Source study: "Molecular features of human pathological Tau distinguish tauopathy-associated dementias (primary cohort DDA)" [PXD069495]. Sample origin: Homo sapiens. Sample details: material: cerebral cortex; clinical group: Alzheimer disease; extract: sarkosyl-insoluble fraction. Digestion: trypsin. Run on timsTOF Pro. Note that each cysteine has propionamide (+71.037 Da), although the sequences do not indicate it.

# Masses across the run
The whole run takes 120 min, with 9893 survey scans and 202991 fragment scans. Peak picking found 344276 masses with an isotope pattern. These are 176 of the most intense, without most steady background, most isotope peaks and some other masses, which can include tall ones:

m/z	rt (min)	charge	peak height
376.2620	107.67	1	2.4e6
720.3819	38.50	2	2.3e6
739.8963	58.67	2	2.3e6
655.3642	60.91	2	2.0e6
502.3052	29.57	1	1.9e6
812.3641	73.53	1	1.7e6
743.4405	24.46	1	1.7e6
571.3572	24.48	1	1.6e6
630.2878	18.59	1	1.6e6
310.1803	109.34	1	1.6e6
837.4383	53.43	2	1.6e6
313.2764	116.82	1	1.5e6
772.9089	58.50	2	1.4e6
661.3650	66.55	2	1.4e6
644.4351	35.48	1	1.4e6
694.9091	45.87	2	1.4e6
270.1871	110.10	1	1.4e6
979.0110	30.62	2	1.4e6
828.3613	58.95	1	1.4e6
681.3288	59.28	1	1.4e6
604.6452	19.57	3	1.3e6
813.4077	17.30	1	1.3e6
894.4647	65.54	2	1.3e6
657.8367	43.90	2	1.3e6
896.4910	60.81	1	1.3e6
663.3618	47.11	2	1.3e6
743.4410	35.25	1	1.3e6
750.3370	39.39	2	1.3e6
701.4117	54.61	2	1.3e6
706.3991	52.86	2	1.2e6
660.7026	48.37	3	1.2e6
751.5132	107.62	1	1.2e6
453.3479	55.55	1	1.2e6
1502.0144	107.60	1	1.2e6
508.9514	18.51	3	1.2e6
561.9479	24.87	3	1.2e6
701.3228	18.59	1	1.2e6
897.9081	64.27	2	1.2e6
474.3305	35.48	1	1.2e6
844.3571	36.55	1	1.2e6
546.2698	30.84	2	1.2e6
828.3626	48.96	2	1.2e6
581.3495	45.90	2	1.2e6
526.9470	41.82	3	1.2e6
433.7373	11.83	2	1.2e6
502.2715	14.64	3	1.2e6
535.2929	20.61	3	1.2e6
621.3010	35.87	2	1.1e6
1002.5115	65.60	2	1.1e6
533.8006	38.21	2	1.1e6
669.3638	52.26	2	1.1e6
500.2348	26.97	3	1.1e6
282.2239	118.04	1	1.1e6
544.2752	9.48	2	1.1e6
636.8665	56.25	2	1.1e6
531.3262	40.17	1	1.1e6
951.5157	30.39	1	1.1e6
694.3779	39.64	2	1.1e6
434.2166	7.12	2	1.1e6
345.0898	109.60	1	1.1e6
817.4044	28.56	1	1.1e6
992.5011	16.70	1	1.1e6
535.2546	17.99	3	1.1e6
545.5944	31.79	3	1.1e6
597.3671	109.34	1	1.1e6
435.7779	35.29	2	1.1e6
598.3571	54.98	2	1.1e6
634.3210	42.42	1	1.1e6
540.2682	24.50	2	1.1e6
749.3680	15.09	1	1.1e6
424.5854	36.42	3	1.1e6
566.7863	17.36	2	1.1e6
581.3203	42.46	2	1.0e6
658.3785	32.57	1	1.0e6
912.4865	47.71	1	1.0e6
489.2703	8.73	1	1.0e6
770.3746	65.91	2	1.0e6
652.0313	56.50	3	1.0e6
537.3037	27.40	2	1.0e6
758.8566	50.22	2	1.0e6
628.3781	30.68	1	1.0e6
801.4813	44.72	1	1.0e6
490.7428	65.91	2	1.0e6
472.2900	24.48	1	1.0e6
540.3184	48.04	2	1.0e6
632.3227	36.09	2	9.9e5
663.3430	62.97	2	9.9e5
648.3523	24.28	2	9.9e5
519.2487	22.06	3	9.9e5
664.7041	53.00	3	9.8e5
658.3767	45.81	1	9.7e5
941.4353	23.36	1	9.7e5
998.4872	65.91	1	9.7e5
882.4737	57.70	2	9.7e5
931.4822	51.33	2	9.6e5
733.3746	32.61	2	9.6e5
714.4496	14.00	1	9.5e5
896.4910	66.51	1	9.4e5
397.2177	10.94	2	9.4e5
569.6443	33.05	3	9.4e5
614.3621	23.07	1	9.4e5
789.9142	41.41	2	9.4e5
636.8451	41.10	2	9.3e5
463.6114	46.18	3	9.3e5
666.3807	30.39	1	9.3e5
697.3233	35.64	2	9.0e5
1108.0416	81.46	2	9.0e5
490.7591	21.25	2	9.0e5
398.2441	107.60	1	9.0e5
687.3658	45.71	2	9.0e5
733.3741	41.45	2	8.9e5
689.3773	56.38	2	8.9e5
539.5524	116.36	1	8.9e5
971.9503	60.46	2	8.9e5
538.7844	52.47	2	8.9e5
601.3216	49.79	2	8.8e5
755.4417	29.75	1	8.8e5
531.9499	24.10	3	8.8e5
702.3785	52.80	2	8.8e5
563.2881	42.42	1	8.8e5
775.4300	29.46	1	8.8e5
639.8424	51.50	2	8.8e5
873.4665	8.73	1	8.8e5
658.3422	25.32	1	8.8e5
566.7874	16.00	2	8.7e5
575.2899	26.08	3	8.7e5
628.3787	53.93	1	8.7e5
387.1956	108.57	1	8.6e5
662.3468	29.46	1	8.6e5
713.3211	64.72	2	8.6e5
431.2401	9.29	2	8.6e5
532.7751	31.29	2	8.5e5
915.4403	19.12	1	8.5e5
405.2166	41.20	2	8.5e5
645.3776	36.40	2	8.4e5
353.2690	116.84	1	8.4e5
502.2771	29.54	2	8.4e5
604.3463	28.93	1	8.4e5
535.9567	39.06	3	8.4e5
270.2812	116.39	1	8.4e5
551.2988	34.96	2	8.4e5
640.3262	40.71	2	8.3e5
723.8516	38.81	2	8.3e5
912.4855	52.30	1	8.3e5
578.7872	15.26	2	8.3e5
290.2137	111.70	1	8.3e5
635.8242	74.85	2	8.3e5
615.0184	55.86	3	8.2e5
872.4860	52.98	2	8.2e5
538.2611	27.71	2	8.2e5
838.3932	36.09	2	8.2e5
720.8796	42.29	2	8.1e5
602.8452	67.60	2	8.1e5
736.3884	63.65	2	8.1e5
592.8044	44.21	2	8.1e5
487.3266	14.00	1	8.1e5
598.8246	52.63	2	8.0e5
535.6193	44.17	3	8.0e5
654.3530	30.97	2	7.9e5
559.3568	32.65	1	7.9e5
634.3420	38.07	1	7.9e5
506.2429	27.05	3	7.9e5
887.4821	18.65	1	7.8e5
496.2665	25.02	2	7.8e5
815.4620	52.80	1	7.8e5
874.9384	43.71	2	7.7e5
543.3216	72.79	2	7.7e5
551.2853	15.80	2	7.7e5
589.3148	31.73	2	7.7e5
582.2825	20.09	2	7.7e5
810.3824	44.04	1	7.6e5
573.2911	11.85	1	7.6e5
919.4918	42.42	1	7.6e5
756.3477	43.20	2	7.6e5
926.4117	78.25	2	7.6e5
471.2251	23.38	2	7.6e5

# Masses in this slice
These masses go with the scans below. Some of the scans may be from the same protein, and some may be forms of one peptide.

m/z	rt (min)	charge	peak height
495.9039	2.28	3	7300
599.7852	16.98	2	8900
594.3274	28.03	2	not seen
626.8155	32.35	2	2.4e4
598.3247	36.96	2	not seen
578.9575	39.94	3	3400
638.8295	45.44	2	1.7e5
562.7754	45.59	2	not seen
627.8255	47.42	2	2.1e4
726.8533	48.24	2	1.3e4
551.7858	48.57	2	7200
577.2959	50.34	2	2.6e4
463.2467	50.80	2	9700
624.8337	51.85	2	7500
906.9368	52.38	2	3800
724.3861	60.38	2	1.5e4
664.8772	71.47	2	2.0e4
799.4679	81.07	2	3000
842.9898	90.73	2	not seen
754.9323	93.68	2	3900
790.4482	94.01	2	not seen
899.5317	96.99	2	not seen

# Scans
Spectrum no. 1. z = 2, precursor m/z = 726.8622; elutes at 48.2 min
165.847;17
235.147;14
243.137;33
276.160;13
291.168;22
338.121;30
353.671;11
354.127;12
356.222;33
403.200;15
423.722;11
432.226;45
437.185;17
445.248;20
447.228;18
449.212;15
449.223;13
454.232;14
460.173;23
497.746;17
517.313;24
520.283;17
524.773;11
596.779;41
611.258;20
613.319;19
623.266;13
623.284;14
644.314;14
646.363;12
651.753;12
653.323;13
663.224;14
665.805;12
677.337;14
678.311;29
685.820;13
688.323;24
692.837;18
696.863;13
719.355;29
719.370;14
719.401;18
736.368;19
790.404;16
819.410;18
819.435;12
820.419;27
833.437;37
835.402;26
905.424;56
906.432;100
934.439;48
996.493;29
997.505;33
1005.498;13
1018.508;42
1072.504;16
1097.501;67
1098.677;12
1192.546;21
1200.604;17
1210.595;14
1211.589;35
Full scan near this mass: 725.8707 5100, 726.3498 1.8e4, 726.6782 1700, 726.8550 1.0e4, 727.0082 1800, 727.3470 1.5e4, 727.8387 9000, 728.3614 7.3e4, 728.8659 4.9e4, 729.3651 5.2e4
Matched peaks: 517.313: y4, 819.410: y6 +CQ, 934.439: y7 +D, 1097.501: y8 +Y, 1210.595: y9 +L, 243.137: b2 +IE, 356.222: b3 +L
Peptide: IELYDCQQITR
ID confidence: confident
Source protein: F-box/LRR-repeat protein 20 (FBXL20, Q96IG2)

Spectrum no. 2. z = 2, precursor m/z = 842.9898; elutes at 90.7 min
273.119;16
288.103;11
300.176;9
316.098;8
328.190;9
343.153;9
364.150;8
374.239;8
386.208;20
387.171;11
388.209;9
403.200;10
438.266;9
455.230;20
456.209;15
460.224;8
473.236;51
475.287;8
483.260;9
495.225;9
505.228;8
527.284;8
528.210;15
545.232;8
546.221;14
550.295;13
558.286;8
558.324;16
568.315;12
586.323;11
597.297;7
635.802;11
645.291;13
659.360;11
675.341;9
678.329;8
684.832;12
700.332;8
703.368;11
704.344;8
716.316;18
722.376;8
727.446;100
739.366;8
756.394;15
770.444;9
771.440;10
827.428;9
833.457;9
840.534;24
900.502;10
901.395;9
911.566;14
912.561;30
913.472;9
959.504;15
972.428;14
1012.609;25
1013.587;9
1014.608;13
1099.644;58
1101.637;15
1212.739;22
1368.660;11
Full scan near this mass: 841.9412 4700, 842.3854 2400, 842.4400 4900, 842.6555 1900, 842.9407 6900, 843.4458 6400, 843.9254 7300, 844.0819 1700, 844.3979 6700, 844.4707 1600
Matched peaks: 727.446: y6, 840.534: y7 +L, 911.566: y8 +A, 1012.609: y9 +T, 1099.644: y10 +S, 1212.739: y11 +I, 473.236: b5, 586.323: b6 +I, 455.230: b5-18, 456.209: b5-17, 568.315: b6-18, 756.394: b8-18, 827.428: b9-18, 558.324: a6, 273.119: int(SNA)
Peptide: SLSNAISTALPLTQLR
ID confidence: probable
Source protein: Cytoplasmic dynein 1 heavy chain 1 (DYNC1H1, Q14204)

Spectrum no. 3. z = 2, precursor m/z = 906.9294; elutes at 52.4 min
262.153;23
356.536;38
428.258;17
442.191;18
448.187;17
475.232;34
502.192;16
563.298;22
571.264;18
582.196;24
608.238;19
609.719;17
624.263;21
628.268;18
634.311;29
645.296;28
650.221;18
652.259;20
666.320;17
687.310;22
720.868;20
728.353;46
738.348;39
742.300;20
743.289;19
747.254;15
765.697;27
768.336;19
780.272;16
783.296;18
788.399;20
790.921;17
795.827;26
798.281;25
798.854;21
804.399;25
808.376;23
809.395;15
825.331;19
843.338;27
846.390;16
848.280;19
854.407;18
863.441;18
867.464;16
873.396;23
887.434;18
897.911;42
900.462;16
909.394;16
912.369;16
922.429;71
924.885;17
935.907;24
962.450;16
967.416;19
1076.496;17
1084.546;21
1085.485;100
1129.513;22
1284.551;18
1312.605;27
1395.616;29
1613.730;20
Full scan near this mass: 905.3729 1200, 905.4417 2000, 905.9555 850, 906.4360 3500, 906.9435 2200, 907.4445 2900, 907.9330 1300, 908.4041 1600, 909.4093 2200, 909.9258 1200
Matched peaks: 563.298: y4, 808.376: y6 +AC, 922.429: y7 +N, 1085.485: y8 +Y, 1312.605: y10 +NI, 728.353: b7, 1076.496: b10 +YNA, 854.407: y14-18^2, 873.396: b8-18, 897.911: precursor-18^2
Peptide: SLDGQNIYNACCTLR
ID confidence: probable
Source protein: Polypyrimidine tract-binding protein 1 (PTBP1, P26599)

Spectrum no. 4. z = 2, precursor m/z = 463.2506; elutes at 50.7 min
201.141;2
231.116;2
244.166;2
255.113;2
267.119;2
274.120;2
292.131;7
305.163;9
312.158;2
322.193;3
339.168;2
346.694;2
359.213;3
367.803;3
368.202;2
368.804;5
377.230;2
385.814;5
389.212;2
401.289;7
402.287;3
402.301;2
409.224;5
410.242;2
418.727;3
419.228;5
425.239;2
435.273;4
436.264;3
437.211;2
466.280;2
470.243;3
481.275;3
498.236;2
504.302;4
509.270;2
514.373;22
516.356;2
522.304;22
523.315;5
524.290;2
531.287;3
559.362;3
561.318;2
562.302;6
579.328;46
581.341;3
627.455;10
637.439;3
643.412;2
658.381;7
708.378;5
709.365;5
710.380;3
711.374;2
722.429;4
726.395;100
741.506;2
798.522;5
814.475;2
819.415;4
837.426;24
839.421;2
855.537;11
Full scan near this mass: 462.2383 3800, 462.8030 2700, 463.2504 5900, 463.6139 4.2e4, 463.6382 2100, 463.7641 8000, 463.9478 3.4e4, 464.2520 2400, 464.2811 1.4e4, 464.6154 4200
Matched peaks: 322.193: y2 +FR, 435.273: y3 +L, 522.304: y4 +S, 579.328: y5 +G, 726.395: y6 +F, 305.163: y2-17, 504.302: y4-18, 561.318: y5-18, 562.302: y5-17, 708.378: y6-18, 709.365: y6-17, 837.426: y7-17, 418.727: y7-18^2, 274.120: int(FGS-18), 292.131: int(FGS)
Peptide: AQFGSLFR
ID confidence: confident
Source protein: 5'-nucleotidase domain-containing protein 3 (NT5DC3, Q86UY8) (or a close relative)

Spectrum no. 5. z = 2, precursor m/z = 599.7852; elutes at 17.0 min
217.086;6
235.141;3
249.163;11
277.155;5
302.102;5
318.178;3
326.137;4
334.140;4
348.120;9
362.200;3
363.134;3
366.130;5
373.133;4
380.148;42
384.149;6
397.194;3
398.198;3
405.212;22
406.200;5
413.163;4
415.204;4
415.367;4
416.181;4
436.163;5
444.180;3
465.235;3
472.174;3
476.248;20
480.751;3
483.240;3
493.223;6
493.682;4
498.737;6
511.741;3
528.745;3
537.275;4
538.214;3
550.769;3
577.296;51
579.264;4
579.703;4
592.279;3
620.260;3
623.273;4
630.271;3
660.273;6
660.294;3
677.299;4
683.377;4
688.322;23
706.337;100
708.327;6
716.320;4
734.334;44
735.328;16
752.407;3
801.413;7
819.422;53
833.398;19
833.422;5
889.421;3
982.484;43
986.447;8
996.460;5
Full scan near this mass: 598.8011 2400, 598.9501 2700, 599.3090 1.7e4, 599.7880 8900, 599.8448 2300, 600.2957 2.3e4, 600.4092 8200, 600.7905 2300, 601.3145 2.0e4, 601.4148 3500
Matched peaks: 318.178: y3 +GNK, 405.212: y4 +S, 476.248: y5 +A, 577.296: y6 +T, 706.337: y7 +E, 819.422: y8 +I, 982.484: y9 +Y, 217.086: b2 +SE, 380.148: b3 +Y, 493.223: b4 +I, 688.322: y7-18, 801.413: y8-18, 483.240: y9-17^2, 465.235: a4, 249.163: int(YI-28), 277.155: int(YI), 406.200: int(EYI)
Peptide: SEYIETASGNK
ID confidence: confident
Source protein: Dynactin subunit 5 (DCTN5, Q9BTE1)

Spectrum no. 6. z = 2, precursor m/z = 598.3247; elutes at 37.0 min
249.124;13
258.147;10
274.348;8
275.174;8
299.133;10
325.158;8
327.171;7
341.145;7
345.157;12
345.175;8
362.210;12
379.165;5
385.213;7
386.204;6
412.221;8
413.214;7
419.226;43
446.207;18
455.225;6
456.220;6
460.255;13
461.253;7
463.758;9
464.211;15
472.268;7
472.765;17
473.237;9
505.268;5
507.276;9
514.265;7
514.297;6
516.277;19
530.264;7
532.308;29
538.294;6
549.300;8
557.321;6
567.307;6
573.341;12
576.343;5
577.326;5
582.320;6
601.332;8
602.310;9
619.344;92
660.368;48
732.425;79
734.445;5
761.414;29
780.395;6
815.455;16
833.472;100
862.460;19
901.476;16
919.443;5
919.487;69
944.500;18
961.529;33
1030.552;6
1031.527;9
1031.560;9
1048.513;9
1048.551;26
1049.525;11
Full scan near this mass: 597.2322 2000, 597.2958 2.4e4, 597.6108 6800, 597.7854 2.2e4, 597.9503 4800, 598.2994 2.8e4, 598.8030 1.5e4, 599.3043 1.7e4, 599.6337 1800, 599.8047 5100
Matched peaks: 275.174: y2 +QK, 362.210: y3 +S, 419.226: y4 +G, 532.308: y5 +L, 619.344: y6 +S, 732.425: y7 +L, 833.472: y8 +T, 961.529: y9 +Q, 1048.551: y10 +S, 464.211: b4, 1049.525: b10, 258.147: y2-17, 345.175: y3-17, 514.297: y5-18, 601.332: y6-18, 602.310: y6-17, 815.455: y8-18, 944.500: y9-17, 472.268: y9-18^2, 472.765: y9-17^2, 1030.552: y10-18, 516.277: y10-17^2, 345.157: b3-18, 446.207: b4-18, 1031.527: b10-18, 386.204: int(LGSQ)
Peptide: FSQTLSLGSQK
ID confidence: confident
Source protein: NAD-dependent protein deacetylase sirtuin-2 (SIRT2, Q8IXJ6)

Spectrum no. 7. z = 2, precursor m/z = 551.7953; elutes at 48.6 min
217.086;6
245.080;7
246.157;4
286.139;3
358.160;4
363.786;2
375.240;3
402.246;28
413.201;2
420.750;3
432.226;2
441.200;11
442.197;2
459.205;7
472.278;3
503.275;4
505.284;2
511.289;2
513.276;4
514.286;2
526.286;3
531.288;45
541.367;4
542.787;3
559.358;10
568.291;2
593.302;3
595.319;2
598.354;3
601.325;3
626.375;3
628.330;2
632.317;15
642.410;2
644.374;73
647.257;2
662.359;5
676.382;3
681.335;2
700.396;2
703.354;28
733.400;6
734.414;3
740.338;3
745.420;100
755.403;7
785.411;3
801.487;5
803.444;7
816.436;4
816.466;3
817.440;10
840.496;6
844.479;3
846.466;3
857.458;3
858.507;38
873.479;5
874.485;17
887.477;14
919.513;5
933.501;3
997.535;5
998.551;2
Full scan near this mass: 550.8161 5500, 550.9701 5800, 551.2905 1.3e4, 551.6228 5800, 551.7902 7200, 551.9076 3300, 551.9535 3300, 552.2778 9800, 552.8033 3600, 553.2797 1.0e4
Matched peaks: 246.157: y2 +AR, 402.246: y4 +GV, 531.288: y5 +E, 644.374: y6 +L, 745.420: y7 +T, 858.507: y8 +L, 245.080: b2 +DE, 358.160: b3 +L, 459.205: b4 +T, 513.276: y5-18, 840.496: y8-18, 420.750: y8-18^2, 441.200: b4-18, 217.086: a2, 542.787: precursor-18^2, 286.139: int(EGV)
Peptide: DELTLEGVAR
ID confidence: confident
Source protein: NAD-dependent protein deacetylase sirtuin-2 (SIRT2, Q8IXJ6)

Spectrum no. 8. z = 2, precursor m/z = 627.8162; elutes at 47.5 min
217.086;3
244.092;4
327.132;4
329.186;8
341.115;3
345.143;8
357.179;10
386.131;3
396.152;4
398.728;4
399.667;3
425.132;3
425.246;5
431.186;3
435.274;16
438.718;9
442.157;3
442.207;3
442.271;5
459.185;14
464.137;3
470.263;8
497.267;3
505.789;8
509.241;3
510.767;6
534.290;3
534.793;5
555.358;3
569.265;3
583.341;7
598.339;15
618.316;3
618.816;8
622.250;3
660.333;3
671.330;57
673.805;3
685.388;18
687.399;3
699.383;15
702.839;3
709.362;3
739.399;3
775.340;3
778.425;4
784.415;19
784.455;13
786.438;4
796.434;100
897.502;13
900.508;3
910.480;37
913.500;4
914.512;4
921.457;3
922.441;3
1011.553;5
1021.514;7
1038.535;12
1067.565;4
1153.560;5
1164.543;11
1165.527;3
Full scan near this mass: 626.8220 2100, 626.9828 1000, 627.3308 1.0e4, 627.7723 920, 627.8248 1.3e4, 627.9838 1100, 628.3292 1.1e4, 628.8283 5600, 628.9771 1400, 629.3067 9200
Matched peaks: 435.274: y3 +FLR, 598.339: y4 +Y, 699.383: y5 +T, 796.434: y6 +P, 398.728: y6^2, 910.480: y7 +N, 1038.535: y8 +Q, 1153.560: y9 +D, 217.086: b2 +TD, 345.143: b3 +Q, 459.185: b4 +N, 778.425: y6-18, 1021.514: y8-17, 510.767: y8-18^2, 327.132: b3-18, 442.157: b4-17, 618.816: precursor-18^2, 509.241: int(PTYF)
Peptide: TDQNPTYFLR
ID confidence: confident
Source protein: 5'-nucleotidase domain-containing protein 3 (NT5DC3, Q86UY8)
Probably co-isolated: GEGPEVDVNLPK/2 at m/z 627.33, with 244.092: b3, 685.388: y6, 784.455: y7, 913.500: y8

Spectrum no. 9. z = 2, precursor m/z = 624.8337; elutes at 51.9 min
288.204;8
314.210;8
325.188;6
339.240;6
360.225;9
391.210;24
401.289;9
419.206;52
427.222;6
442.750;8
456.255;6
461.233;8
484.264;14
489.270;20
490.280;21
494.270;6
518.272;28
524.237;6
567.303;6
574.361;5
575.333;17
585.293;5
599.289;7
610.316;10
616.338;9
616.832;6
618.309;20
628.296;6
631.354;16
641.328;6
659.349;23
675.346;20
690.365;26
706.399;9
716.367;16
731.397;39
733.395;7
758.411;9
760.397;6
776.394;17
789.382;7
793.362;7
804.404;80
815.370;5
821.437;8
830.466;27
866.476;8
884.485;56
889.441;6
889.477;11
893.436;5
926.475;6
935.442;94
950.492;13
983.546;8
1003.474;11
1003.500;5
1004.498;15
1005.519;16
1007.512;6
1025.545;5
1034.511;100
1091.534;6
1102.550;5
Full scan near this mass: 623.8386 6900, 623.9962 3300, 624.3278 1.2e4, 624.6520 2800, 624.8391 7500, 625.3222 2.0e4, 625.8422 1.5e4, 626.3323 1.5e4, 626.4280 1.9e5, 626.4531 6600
Matched peaks: 288.204: y2 +IR, 401.289: y3 +I, 575.333: y4 +C, 690.365: y5 +D, 804.404: y6 +N, 935.442: y7 +M, 1034.511: y8 +V, 314.210: b3 +TIV
Peptide: TIVMNDCIIR
ID confidence: confident
Source protein: Dynactin subunit 5 (DCTN5, Q9BTE1)

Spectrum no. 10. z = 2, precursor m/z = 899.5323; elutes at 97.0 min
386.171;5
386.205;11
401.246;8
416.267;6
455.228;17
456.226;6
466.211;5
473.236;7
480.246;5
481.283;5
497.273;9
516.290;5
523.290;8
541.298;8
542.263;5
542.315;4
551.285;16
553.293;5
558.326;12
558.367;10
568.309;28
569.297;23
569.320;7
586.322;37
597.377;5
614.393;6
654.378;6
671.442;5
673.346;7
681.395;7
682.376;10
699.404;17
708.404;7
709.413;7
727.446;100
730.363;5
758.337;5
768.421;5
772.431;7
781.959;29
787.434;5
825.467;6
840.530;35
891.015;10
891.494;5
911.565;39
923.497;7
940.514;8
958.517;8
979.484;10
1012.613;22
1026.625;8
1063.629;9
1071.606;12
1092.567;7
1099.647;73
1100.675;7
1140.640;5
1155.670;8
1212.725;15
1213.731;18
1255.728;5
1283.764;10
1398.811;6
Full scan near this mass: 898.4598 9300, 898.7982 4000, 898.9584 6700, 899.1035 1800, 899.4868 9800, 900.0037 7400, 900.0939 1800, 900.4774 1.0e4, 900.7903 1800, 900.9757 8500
Compared with scan 2, this peptide measures about 113.09 Da heavier. Shared peaks include that scan's y6, y7, y8, y9, y10 and y11. Shifted by that mass: scan 2's b5 to 586.322 (b6 here), b6 to 699.404 (b7 here).
Matched peaks: 416.267: y3 +QLR, 727.446: y6 +PLT, 840.530: y7 +L, 911.565: y8 +A, 1012.613: y9 +T, 1099.647: y10 +S, 1212.725: y11 +I, 1283.764: y12 +A, 401.246: b4, 586.322: b6 +NA, 699.404: b7 +I, 958.517: b10 +STA, 1071.606: b11 +L, 497.273: b5-18, 568.309: b6-18, 569.297: b6-17, 681.395: b7-18, 682.376: b7-17, 768.421: b8-18, 940.514: b10-18, 558.326: a6, 891.015: precursor-17^2, 386.205: int(LSNA), 1213.731: y11 isotope
Peptide: LSLSNAISTALPLTQLR
ID confidence: confident
Source protein: Cytoplasmic dynein 1 heavy chain 1 (DYNC1H1, Q14204)

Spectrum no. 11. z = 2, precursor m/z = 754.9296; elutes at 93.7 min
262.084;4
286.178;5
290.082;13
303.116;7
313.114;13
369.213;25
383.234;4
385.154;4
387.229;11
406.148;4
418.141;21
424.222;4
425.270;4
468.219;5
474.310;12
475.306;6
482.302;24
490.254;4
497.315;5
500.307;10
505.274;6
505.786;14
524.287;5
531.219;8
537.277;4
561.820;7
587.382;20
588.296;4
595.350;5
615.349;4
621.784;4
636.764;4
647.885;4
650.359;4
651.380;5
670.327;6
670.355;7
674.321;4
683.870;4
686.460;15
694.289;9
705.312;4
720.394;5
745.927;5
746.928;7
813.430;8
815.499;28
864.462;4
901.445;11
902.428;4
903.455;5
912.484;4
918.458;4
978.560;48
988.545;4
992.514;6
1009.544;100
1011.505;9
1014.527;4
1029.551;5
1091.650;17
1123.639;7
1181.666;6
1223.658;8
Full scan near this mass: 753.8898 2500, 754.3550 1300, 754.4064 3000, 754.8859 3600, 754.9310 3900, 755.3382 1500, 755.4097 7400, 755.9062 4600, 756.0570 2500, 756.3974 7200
Matched peaks: 537.277: y4, 650.359: y5 +L, 813.430: y6 +Y, 912.484: y7 +V, 1009.544: y8 +P, 505.274: y8^2, 561.820: y9^2 +L, 1223.658: y10 +T, 286.178: b3 +SVV, 387.229: b4 +T, 500.307: b5 +L, 992.514: y8-17, 369.213: b4-18, 482.302: b5-18, 745.927: precursor-18^2
Peptide: SVVTLPVYLNFTR
ID confidence: confident
Source protein: Cytoplasmic dynein 1 heavy chain 1 (DYNC1H1, Q14204)

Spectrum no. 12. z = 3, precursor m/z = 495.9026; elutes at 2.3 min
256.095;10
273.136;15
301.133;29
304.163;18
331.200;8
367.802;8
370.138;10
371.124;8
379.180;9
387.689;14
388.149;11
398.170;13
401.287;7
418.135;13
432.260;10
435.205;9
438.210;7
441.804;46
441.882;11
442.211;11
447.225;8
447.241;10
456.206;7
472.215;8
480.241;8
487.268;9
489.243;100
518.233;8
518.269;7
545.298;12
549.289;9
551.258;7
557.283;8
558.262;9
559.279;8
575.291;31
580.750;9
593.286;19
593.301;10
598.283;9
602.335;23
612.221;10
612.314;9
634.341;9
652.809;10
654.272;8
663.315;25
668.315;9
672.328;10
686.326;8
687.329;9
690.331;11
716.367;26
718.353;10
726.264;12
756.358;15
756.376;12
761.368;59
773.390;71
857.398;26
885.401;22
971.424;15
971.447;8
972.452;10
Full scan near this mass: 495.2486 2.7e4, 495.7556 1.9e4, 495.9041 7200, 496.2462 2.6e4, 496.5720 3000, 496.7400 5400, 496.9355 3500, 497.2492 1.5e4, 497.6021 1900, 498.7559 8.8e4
Matched peaks: 663.315: y5, 857.398: y7 +GH, 971.447: y8 +N, 593.286: y10^2 +TI, 301.133: b2 +YH, 686.326: b6, 652.809: y11-18^2, 668.315: b6-18, 273.136: a2, 972.452: y8 isotope
Peptide: YHTINGHNCEVK
ID confidence: probable
Source protein: Heterogeneous nuclear ribonucleoprotein A3 (HNRNPA3, P51991)
Probably co-isolated: DTGNIGQER/2 at m/z 495.24, with 304.163: y2, 388.149: b4, 489.243: y4, 716.367: y6, 773.390: y7

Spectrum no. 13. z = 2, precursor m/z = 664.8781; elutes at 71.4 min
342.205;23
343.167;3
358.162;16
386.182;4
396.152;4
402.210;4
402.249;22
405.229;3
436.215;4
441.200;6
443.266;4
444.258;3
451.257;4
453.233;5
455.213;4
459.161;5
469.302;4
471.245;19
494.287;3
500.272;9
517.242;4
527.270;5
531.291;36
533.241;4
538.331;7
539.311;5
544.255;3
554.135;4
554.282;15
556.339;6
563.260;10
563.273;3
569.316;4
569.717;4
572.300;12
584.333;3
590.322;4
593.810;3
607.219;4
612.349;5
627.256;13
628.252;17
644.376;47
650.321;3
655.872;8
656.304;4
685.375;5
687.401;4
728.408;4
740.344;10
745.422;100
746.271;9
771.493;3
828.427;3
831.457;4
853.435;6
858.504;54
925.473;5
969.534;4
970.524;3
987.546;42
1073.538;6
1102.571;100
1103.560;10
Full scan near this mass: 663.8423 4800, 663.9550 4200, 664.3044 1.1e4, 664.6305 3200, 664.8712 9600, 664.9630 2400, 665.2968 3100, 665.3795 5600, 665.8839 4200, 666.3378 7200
Relative to scan 7, the neutral mass is about 226.17 Da heavier. Recurring here: scan 7's y4, y5, y6, y7 and y8. Moved by the same mass: that scan's b2 to 471.245 (b4 here), b3 to 584.333 (b5 here), b4 to 685.375 (b6 here).
Matched peaks: 402.249: y4, 531.291: y5 +E, 644.376: y6 +L, 745.422: y7 +T, 858.504: y8 +L, 987.546: y9 +E, 494.287: y9^2, 1102.571: y10 +D, 342.205: b3 +LLD, 471.245: b4 +E, 584.333: b5 +L, 685.375: b6 +T, 728.408: y7-17, 969.534: y9-18, 970.524: y9-17, 453.233: b4-18, 556.339: a5, 655.872: precursor-18^2, 358.162: int(LDE)
Peptide: LLDELTLEGVAR
ID confidence: confident
Source protein: NAD-dependent protein deacetylase sirtuin-2 (SIRT2, Q8IXJ6)

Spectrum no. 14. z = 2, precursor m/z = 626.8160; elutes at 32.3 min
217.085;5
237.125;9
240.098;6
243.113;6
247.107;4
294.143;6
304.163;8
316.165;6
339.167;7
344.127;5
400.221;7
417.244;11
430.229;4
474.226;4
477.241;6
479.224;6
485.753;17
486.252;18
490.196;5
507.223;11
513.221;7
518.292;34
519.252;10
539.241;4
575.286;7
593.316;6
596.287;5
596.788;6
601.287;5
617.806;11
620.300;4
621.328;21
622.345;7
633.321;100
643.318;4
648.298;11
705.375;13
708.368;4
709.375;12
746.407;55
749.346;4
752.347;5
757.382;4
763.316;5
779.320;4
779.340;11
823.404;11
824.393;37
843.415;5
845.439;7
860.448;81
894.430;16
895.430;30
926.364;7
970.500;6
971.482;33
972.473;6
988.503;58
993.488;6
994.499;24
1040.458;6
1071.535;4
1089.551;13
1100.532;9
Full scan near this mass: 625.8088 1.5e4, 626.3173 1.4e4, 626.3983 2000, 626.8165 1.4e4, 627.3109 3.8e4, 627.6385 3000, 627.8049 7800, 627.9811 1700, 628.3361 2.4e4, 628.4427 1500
Matched peaks: 304.163: y2 +ER, 417.244: y3 +L, 518.292: y4 +T, 633.321: y5 +D, 746.407: y6 +I, 860.448: y7 +N, 988.503: y8 +Q, 1089.551: y9 +T, 507.223: b4, 620.300: b5 +I, 400.221: y3-17, 843.415: y7-17, 970.500: y8-18, 971.482: y8-17, 485.753: y8-18^2, 486.252: y8-17^2, 1071.535: y9-18, 247.107: b2-18, 490.196: b4-17, 237.125: a2, 479.224: a4, 617.806: precursor-18^2
Peptide: YTQNIDTLER
ID confidence: confident
Source protein: NAD-dependent protein deacetylase sirtuin-2 (SIRT2, Q8IXJ6)

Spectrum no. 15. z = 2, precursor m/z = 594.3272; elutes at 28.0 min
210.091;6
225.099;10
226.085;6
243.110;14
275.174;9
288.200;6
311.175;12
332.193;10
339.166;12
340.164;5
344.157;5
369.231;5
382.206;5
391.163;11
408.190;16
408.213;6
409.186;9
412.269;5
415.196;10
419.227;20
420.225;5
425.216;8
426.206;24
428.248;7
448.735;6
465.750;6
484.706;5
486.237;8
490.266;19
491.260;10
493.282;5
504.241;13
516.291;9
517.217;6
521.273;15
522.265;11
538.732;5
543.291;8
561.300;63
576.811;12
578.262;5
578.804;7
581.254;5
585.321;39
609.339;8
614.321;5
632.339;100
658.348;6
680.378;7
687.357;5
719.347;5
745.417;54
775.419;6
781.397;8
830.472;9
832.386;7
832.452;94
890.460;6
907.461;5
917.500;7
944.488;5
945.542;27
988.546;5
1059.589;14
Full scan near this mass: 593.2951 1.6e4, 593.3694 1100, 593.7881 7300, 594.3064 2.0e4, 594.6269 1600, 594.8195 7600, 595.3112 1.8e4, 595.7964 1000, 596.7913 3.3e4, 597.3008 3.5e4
Matched peaks: 275.174: y3 +GAK, 332.193: y4 +G, 419.227: y5 +S, 490.266: y6 +A, 561.300: y7 +A, 632.339: y8 +A, 745.417: y9 +L, 832.452: y10 +S, 945.542: y11 +I, 1059.589: y12 +N, 243.110: b2 +QN, 543.291: y7-18, 614.321: y8-18, 408.213: y10-17^2, 225.099: b2-18, 226.085: b2-17, 339.166: b3-17, 425.216: b4-18, 426.206: b4-17, 609.339: b6-18, 680.378: b7-18, 585.321: precursor-18^2
Peptide: QNISLAAASGGAK
ID confidence: confident
Source protein: Cytoplasmic dynein 1 heavy chain 1 (DYNC1H1, Q14204)

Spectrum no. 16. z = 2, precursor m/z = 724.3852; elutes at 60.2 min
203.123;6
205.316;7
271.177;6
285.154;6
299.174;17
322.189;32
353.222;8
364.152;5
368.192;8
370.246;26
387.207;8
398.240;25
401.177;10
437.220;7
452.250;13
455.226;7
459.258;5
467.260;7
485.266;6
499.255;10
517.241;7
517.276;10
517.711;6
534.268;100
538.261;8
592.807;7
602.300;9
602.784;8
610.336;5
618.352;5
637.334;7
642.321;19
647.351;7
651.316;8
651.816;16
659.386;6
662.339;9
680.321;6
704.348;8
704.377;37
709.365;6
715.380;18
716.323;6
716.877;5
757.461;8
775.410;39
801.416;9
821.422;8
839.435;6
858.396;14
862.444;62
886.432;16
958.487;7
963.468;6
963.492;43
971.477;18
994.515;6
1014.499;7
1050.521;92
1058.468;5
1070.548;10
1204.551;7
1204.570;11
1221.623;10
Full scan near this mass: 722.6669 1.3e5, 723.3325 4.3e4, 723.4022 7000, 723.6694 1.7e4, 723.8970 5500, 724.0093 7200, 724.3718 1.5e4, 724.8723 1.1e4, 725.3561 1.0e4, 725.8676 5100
Matched peaks: 322.189: y2 +FR, 437.220: y3 +D, 534.268: y4 +P, 647.351: y5 +I, 704.377: y6 +G, 775.410: y7 +A, 862.444: y8 +S, 963.492: y9 +T, 1050.521: y10 +S, 285.154: b4, 398.240: b5 +I, 485.266: b6 +S, 801.416: b10, 517.241: y4-17, 602.300: y12-17^2, 637.334: y13-18^2, 467.260: b6-18, 370.246: a5, 715.380: precursor-18^2, 299.174: int(GAGI)
Peptide: VGAGISTSAGIPDFR
ID confidence: confident
Source protein: NAD-dependent protein deacetylase sirtuin-2 (SIRT2, Q8IXJ6)

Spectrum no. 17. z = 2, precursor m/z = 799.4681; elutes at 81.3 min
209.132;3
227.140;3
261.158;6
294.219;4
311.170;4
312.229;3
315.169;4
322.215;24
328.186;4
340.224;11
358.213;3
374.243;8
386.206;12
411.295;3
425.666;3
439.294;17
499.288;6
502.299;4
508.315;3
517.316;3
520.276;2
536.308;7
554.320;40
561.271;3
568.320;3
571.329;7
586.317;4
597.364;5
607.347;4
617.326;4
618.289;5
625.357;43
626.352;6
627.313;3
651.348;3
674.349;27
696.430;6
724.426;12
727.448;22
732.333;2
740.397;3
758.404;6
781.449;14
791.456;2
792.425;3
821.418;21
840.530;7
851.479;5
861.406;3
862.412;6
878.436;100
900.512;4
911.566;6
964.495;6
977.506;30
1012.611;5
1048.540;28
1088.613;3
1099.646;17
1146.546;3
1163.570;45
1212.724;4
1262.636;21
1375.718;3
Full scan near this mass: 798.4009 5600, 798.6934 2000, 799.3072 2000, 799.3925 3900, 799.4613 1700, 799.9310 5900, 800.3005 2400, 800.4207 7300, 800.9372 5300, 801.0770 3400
Against scan 2, the neutral mass is about 87.04 Da lighter. Shared peaks include scan 2's y6, y7, y8, y9, y10 and y11. Shifted by that mass: scan 2's b6 to 499.288 (b5 here).
Matched peaks: 517.316: y4, 727.448: y6 +PL, 840.530: y7 +L, 911.566: y8 +A, 1012.611: y9 +T, 1099.646: y10 +S, 1212.724: y11 +I, 315.169: b3 +LSN, 386.206: b4 +A, 499.288: b5 +I, 586.317: b6 +S, 758.404: b8 +TA, 568.320: b6-18, 740.397: b8-18
Peptide: LSNAISTALPLTQLR
ID confidence: probable
Source protein: Cytoplasmic dynein 1 heavy chain 1 (DYNC1H1, Q14204)

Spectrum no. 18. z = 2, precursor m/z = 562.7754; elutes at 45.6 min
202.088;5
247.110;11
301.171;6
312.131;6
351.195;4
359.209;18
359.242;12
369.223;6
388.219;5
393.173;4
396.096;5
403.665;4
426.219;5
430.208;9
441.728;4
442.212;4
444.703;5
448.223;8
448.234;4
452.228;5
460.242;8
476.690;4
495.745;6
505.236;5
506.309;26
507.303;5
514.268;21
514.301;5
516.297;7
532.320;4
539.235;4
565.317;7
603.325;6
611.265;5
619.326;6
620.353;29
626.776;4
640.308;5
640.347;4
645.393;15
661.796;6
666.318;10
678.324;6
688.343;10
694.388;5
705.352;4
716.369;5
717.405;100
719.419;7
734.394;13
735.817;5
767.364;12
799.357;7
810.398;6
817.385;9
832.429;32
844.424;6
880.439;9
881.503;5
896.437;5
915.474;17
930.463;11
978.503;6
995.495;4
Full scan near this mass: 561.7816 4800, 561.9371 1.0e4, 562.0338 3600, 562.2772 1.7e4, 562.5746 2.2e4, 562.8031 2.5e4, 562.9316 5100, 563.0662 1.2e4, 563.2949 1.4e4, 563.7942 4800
Matched peaks: 359.242: y3 +AIR, 506.309: y4 +F, 620.353: y5 +N, 717.405: y6 +P, 359.209: y6^2, 832.429: y7 +D, 995.495: y8 +Y, 603.325: y5-17, 430.208: int(PNFA)
Peptide: EYDPNFAIR
ID confidence: confident
Source protein: 5'-nucleotidase domain-containing protein 3 (NT5DC3, Q86UY8)

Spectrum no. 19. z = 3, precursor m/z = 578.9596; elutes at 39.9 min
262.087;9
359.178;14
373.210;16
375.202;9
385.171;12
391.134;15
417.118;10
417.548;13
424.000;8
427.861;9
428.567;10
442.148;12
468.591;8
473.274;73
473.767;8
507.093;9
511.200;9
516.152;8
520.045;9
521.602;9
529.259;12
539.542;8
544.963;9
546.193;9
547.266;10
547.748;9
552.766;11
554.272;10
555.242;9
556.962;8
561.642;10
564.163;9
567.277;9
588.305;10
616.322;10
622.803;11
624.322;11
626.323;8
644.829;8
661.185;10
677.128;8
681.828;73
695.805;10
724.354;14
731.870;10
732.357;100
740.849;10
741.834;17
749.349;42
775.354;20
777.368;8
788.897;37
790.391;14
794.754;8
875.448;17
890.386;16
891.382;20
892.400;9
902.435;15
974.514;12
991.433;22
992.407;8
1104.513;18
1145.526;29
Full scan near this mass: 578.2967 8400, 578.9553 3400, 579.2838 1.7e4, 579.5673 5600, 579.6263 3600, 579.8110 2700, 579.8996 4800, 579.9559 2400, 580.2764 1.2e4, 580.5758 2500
Matched peaks: 473.274: y4, 588.305: y5 +D, 875.448: y7 +MR, 974.514: y8 +V, 624.322: y10^2 +CV, 681.828: y11^2 +D, 732.357: y12^2 +T, 788.897: y13^2 +L, 373.210: b4, 622.803: b11-18^2
Peptide: GTLTDCVVMRDPQTK
ID confidence: confident
Source protein: Heterogeneous nuclear ribonucleoprotein A3 (HNRNPA3, P51991)

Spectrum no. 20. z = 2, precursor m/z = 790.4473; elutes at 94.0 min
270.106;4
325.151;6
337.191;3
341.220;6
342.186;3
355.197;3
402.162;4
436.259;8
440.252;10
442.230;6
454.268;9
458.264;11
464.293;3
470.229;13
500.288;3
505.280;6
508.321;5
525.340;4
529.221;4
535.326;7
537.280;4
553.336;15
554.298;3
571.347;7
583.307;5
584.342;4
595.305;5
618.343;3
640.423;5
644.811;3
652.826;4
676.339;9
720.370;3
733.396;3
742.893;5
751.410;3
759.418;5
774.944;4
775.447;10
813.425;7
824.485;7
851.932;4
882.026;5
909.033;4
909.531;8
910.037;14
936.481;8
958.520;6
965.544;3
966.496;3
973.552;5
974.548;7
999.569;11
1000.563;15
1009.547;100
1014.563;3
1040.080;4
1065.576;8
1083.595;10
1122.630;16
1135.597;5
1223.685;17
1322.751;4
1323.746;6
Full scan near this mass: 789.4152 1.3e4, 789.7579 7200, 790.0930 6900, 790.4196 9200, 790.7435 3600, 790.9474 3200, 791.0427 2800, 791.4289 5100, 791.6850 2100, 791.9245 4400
Relative to scan 11, this peptide measures about 71.04 Da heavier. The peaks in common include scan 11's y4, y6, y8, y8^2 and y10. Moved by the same mass: that scan's b4 to 458.264 (b5 here), b5 to 571.347 (b6 here).
Matched peaks: 537.280: y4, 813.425: y6 +YL, 1009.547: y8 +PV, 505.280: y8^2, 1122.630: y9 +L, 1223.685: y10 +T, 1322.751: y11 +V, 458.264: b5, 571.347: b6 +L, 440.252: b5-18, 553.336: b6-18
Peptide: ASVVTLPVYLNFTR
ID confidence: probable
Source protein: Cytoplasmic dynein 1 heavy chain 1 (DYNC1H1, Q14204)

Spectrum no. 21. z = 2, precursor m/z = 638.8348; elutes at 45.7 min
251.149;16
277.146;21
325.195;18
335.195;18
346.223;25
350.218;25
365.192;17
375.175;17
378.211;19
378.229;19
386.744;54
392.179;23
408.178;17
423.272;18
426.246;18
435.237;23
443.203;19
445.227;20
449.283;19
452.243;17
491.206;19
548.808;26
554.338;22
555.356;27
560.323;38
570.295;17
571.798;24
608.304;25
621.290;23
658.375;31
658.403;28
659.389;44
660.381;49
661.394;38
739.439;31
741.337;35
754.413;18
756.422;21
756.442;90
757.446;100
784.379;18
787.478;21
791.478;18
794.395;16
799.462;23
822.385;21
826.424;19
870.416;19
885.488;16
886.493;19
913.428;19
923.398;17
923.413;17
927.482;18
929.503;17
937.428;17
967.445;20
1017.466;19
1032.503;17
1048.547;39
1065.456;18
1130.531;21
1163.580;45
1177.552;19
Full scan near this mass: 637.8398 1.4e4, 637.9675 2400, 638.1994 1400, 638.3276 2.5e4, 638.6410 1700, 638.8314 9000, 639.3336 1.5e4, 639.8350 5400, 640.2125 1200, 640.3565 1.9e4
Matched peaks: 560.323: y4, 659.389: y5 +V, 756.442: y6 +P, 885.488: y7 +E, 1048.547: y8 +Y, 1163.580: y9 +D, 392.179: b3 +IDY, 1130.531: b9
Peptide: IDYEPVHLYK
ID confidence: confident
Source protein: 5'-nucleotidase domain-containing protein 3 (NT5DC3, Q86UY8)

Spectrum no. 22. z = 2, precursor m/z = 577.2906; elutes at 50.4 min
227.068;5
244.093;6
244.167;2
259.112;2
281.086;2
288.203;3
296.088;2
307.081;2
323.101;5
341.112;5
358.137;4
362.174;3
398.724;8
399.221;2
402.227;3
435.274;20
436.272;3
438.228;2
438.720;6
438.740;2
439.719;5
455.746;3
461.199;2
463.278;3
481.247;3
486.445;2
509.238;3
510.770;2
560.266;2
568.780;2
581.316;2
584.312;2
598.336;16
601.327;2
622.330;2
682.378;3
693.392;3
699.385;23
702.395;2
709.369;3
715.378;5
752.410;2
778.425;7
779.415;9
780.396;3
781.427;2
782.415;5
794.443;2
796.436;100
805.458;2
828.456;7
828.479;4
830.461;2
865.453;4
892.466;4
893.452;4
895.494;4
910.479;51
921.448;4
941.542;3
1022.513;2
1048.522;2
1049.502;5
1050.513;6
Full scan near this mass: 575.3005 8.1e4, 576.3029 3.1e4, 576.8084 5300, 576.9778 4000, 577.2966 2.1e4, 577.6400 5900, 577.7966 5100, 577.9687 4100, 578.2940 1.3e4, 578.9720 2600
Compared with scan 8, the neutral mass is about 101.05 Da lighter. The peaks in common include scan 8's y3, y4, y5, y6, y6^2 and y7. Moved by the same mass: that scan's b3 to 244.093 (b2 here), b4 to 358.137 (b3 here).
Matched peaks: 288.203: y2 +LR, 435.274: y3 +F, 598.336: y4 +Y, 699.385: y5 +T, 796.436: y6 +P, 398.724: y6^2, 910.479: y7 +N, 455.746: y7^2, 244.093: b2 +DQ, 358.137: b3 +N, 581.316: y4-17, 778.425: y6-18, 779.415: y6-17, 892.466: y7-18, 893.452: y7-17, 510.770: y8-18^2, 227.068: b2-17, 341.112: b3-17, 568.780: precursor-17^2, 362.174: int(PTY), 509.238: int(PTYF)
Peptide: DQNPTYFLR
ID confidence: confident
Source protein: 5'-nucleotidase domain-containing protein 3 (NT5DC3, Q86UY8)

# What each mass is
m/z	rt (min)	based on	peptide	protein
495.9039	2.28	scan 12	YHTINGHNCEVK	HNRNPA3
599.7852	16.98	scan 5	SEYIETASGNK	DCTN5
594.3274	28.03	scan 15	QNISLAAASGGAK	DYNC1H1
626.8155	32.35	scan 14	YTQNIDTLER	SIRT2
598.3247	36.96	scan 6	FSQTLSLGSQK	SIRT2
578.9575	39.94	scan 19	GTLTDCVVMRDPQTK	HNRNPA3
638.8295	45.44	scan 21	IDYEPVHLYK	NT5DC3
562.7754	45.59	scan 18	EYDPNFAIR	NT5DC3
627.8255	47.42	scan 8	TDQNPTYFLR	NT5DC3
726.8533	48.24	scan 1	IELYDCQQITR	FBXL20
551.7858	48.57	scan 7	DELTLEGVAR	SIRT2
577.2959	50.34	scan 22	DQNPTYFLR	NT5DC3
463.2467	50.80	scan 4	AQFGSLFR	NT5DC3 (or a close relative)
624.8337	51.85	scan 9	TIVMNDCIIR	DCTN5
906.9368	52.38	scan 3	SLDGQNIYNACCTLR	PTBP1
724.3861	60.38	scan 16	VGAGISTSAGIPDFR	SIRT2
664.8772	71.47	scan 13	LLDELTLEGVAR	SIRT2
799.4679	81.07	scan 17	LSNAISTALPLTQLR	DYNC1H1
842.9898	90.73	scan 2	SLSNAISTALPLTQLR	DYNC1H1
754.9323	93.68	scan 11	SVVTLPVYLNFTR	DYNC1H1
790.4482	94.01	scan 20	ASVVTLPVYLNFTR	DYNC1H1
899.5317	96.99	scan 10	LSLSNAISTALPLTQLR	DYNC1H1

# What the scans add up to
- Scans 2, 10, 11, 15, 17 and 20: 6 peptides of Cytoplasmic dynein 1 heavy chain 1 (DYNC1H1, Q14204). These scans cover residues 4490-4502, 4575-4591 and 4602-4615 of its 4646 residues.
- Scans 4, 8, 18, 21 and 22: 5 peptides of 5'-nucleotidase domain-containing protein 3 (NT5DC3, Q86UY8). These scans cover residues 140-148, 239-248 and 474-491 of its 548 residues. 1 of the peptides could also come from a close relative.
- Scans 5 and 9: 2 peptides of Dynactin subunit 5 (DCTN5, Q9BTE1). These scans cover residues 11-21 and 40-49 of its 182 residues.
- Scans 6, 7, 13, 14 and 16: 5 peptides of NAD-dependent protein deacetylase sirtuin-2 (SIRT2, Q8IXJ6). These scans cover residues 45-55, 58-69, 83-97 and 165-174 of its 389 residues.
- Scans 12 and 19: 2 peptides of Heterogeneous nuclear ribonucleoprotein A3 (HNRNPA3, P51991). These scans cover residues 59-73 and 188-199 of its 378 residues.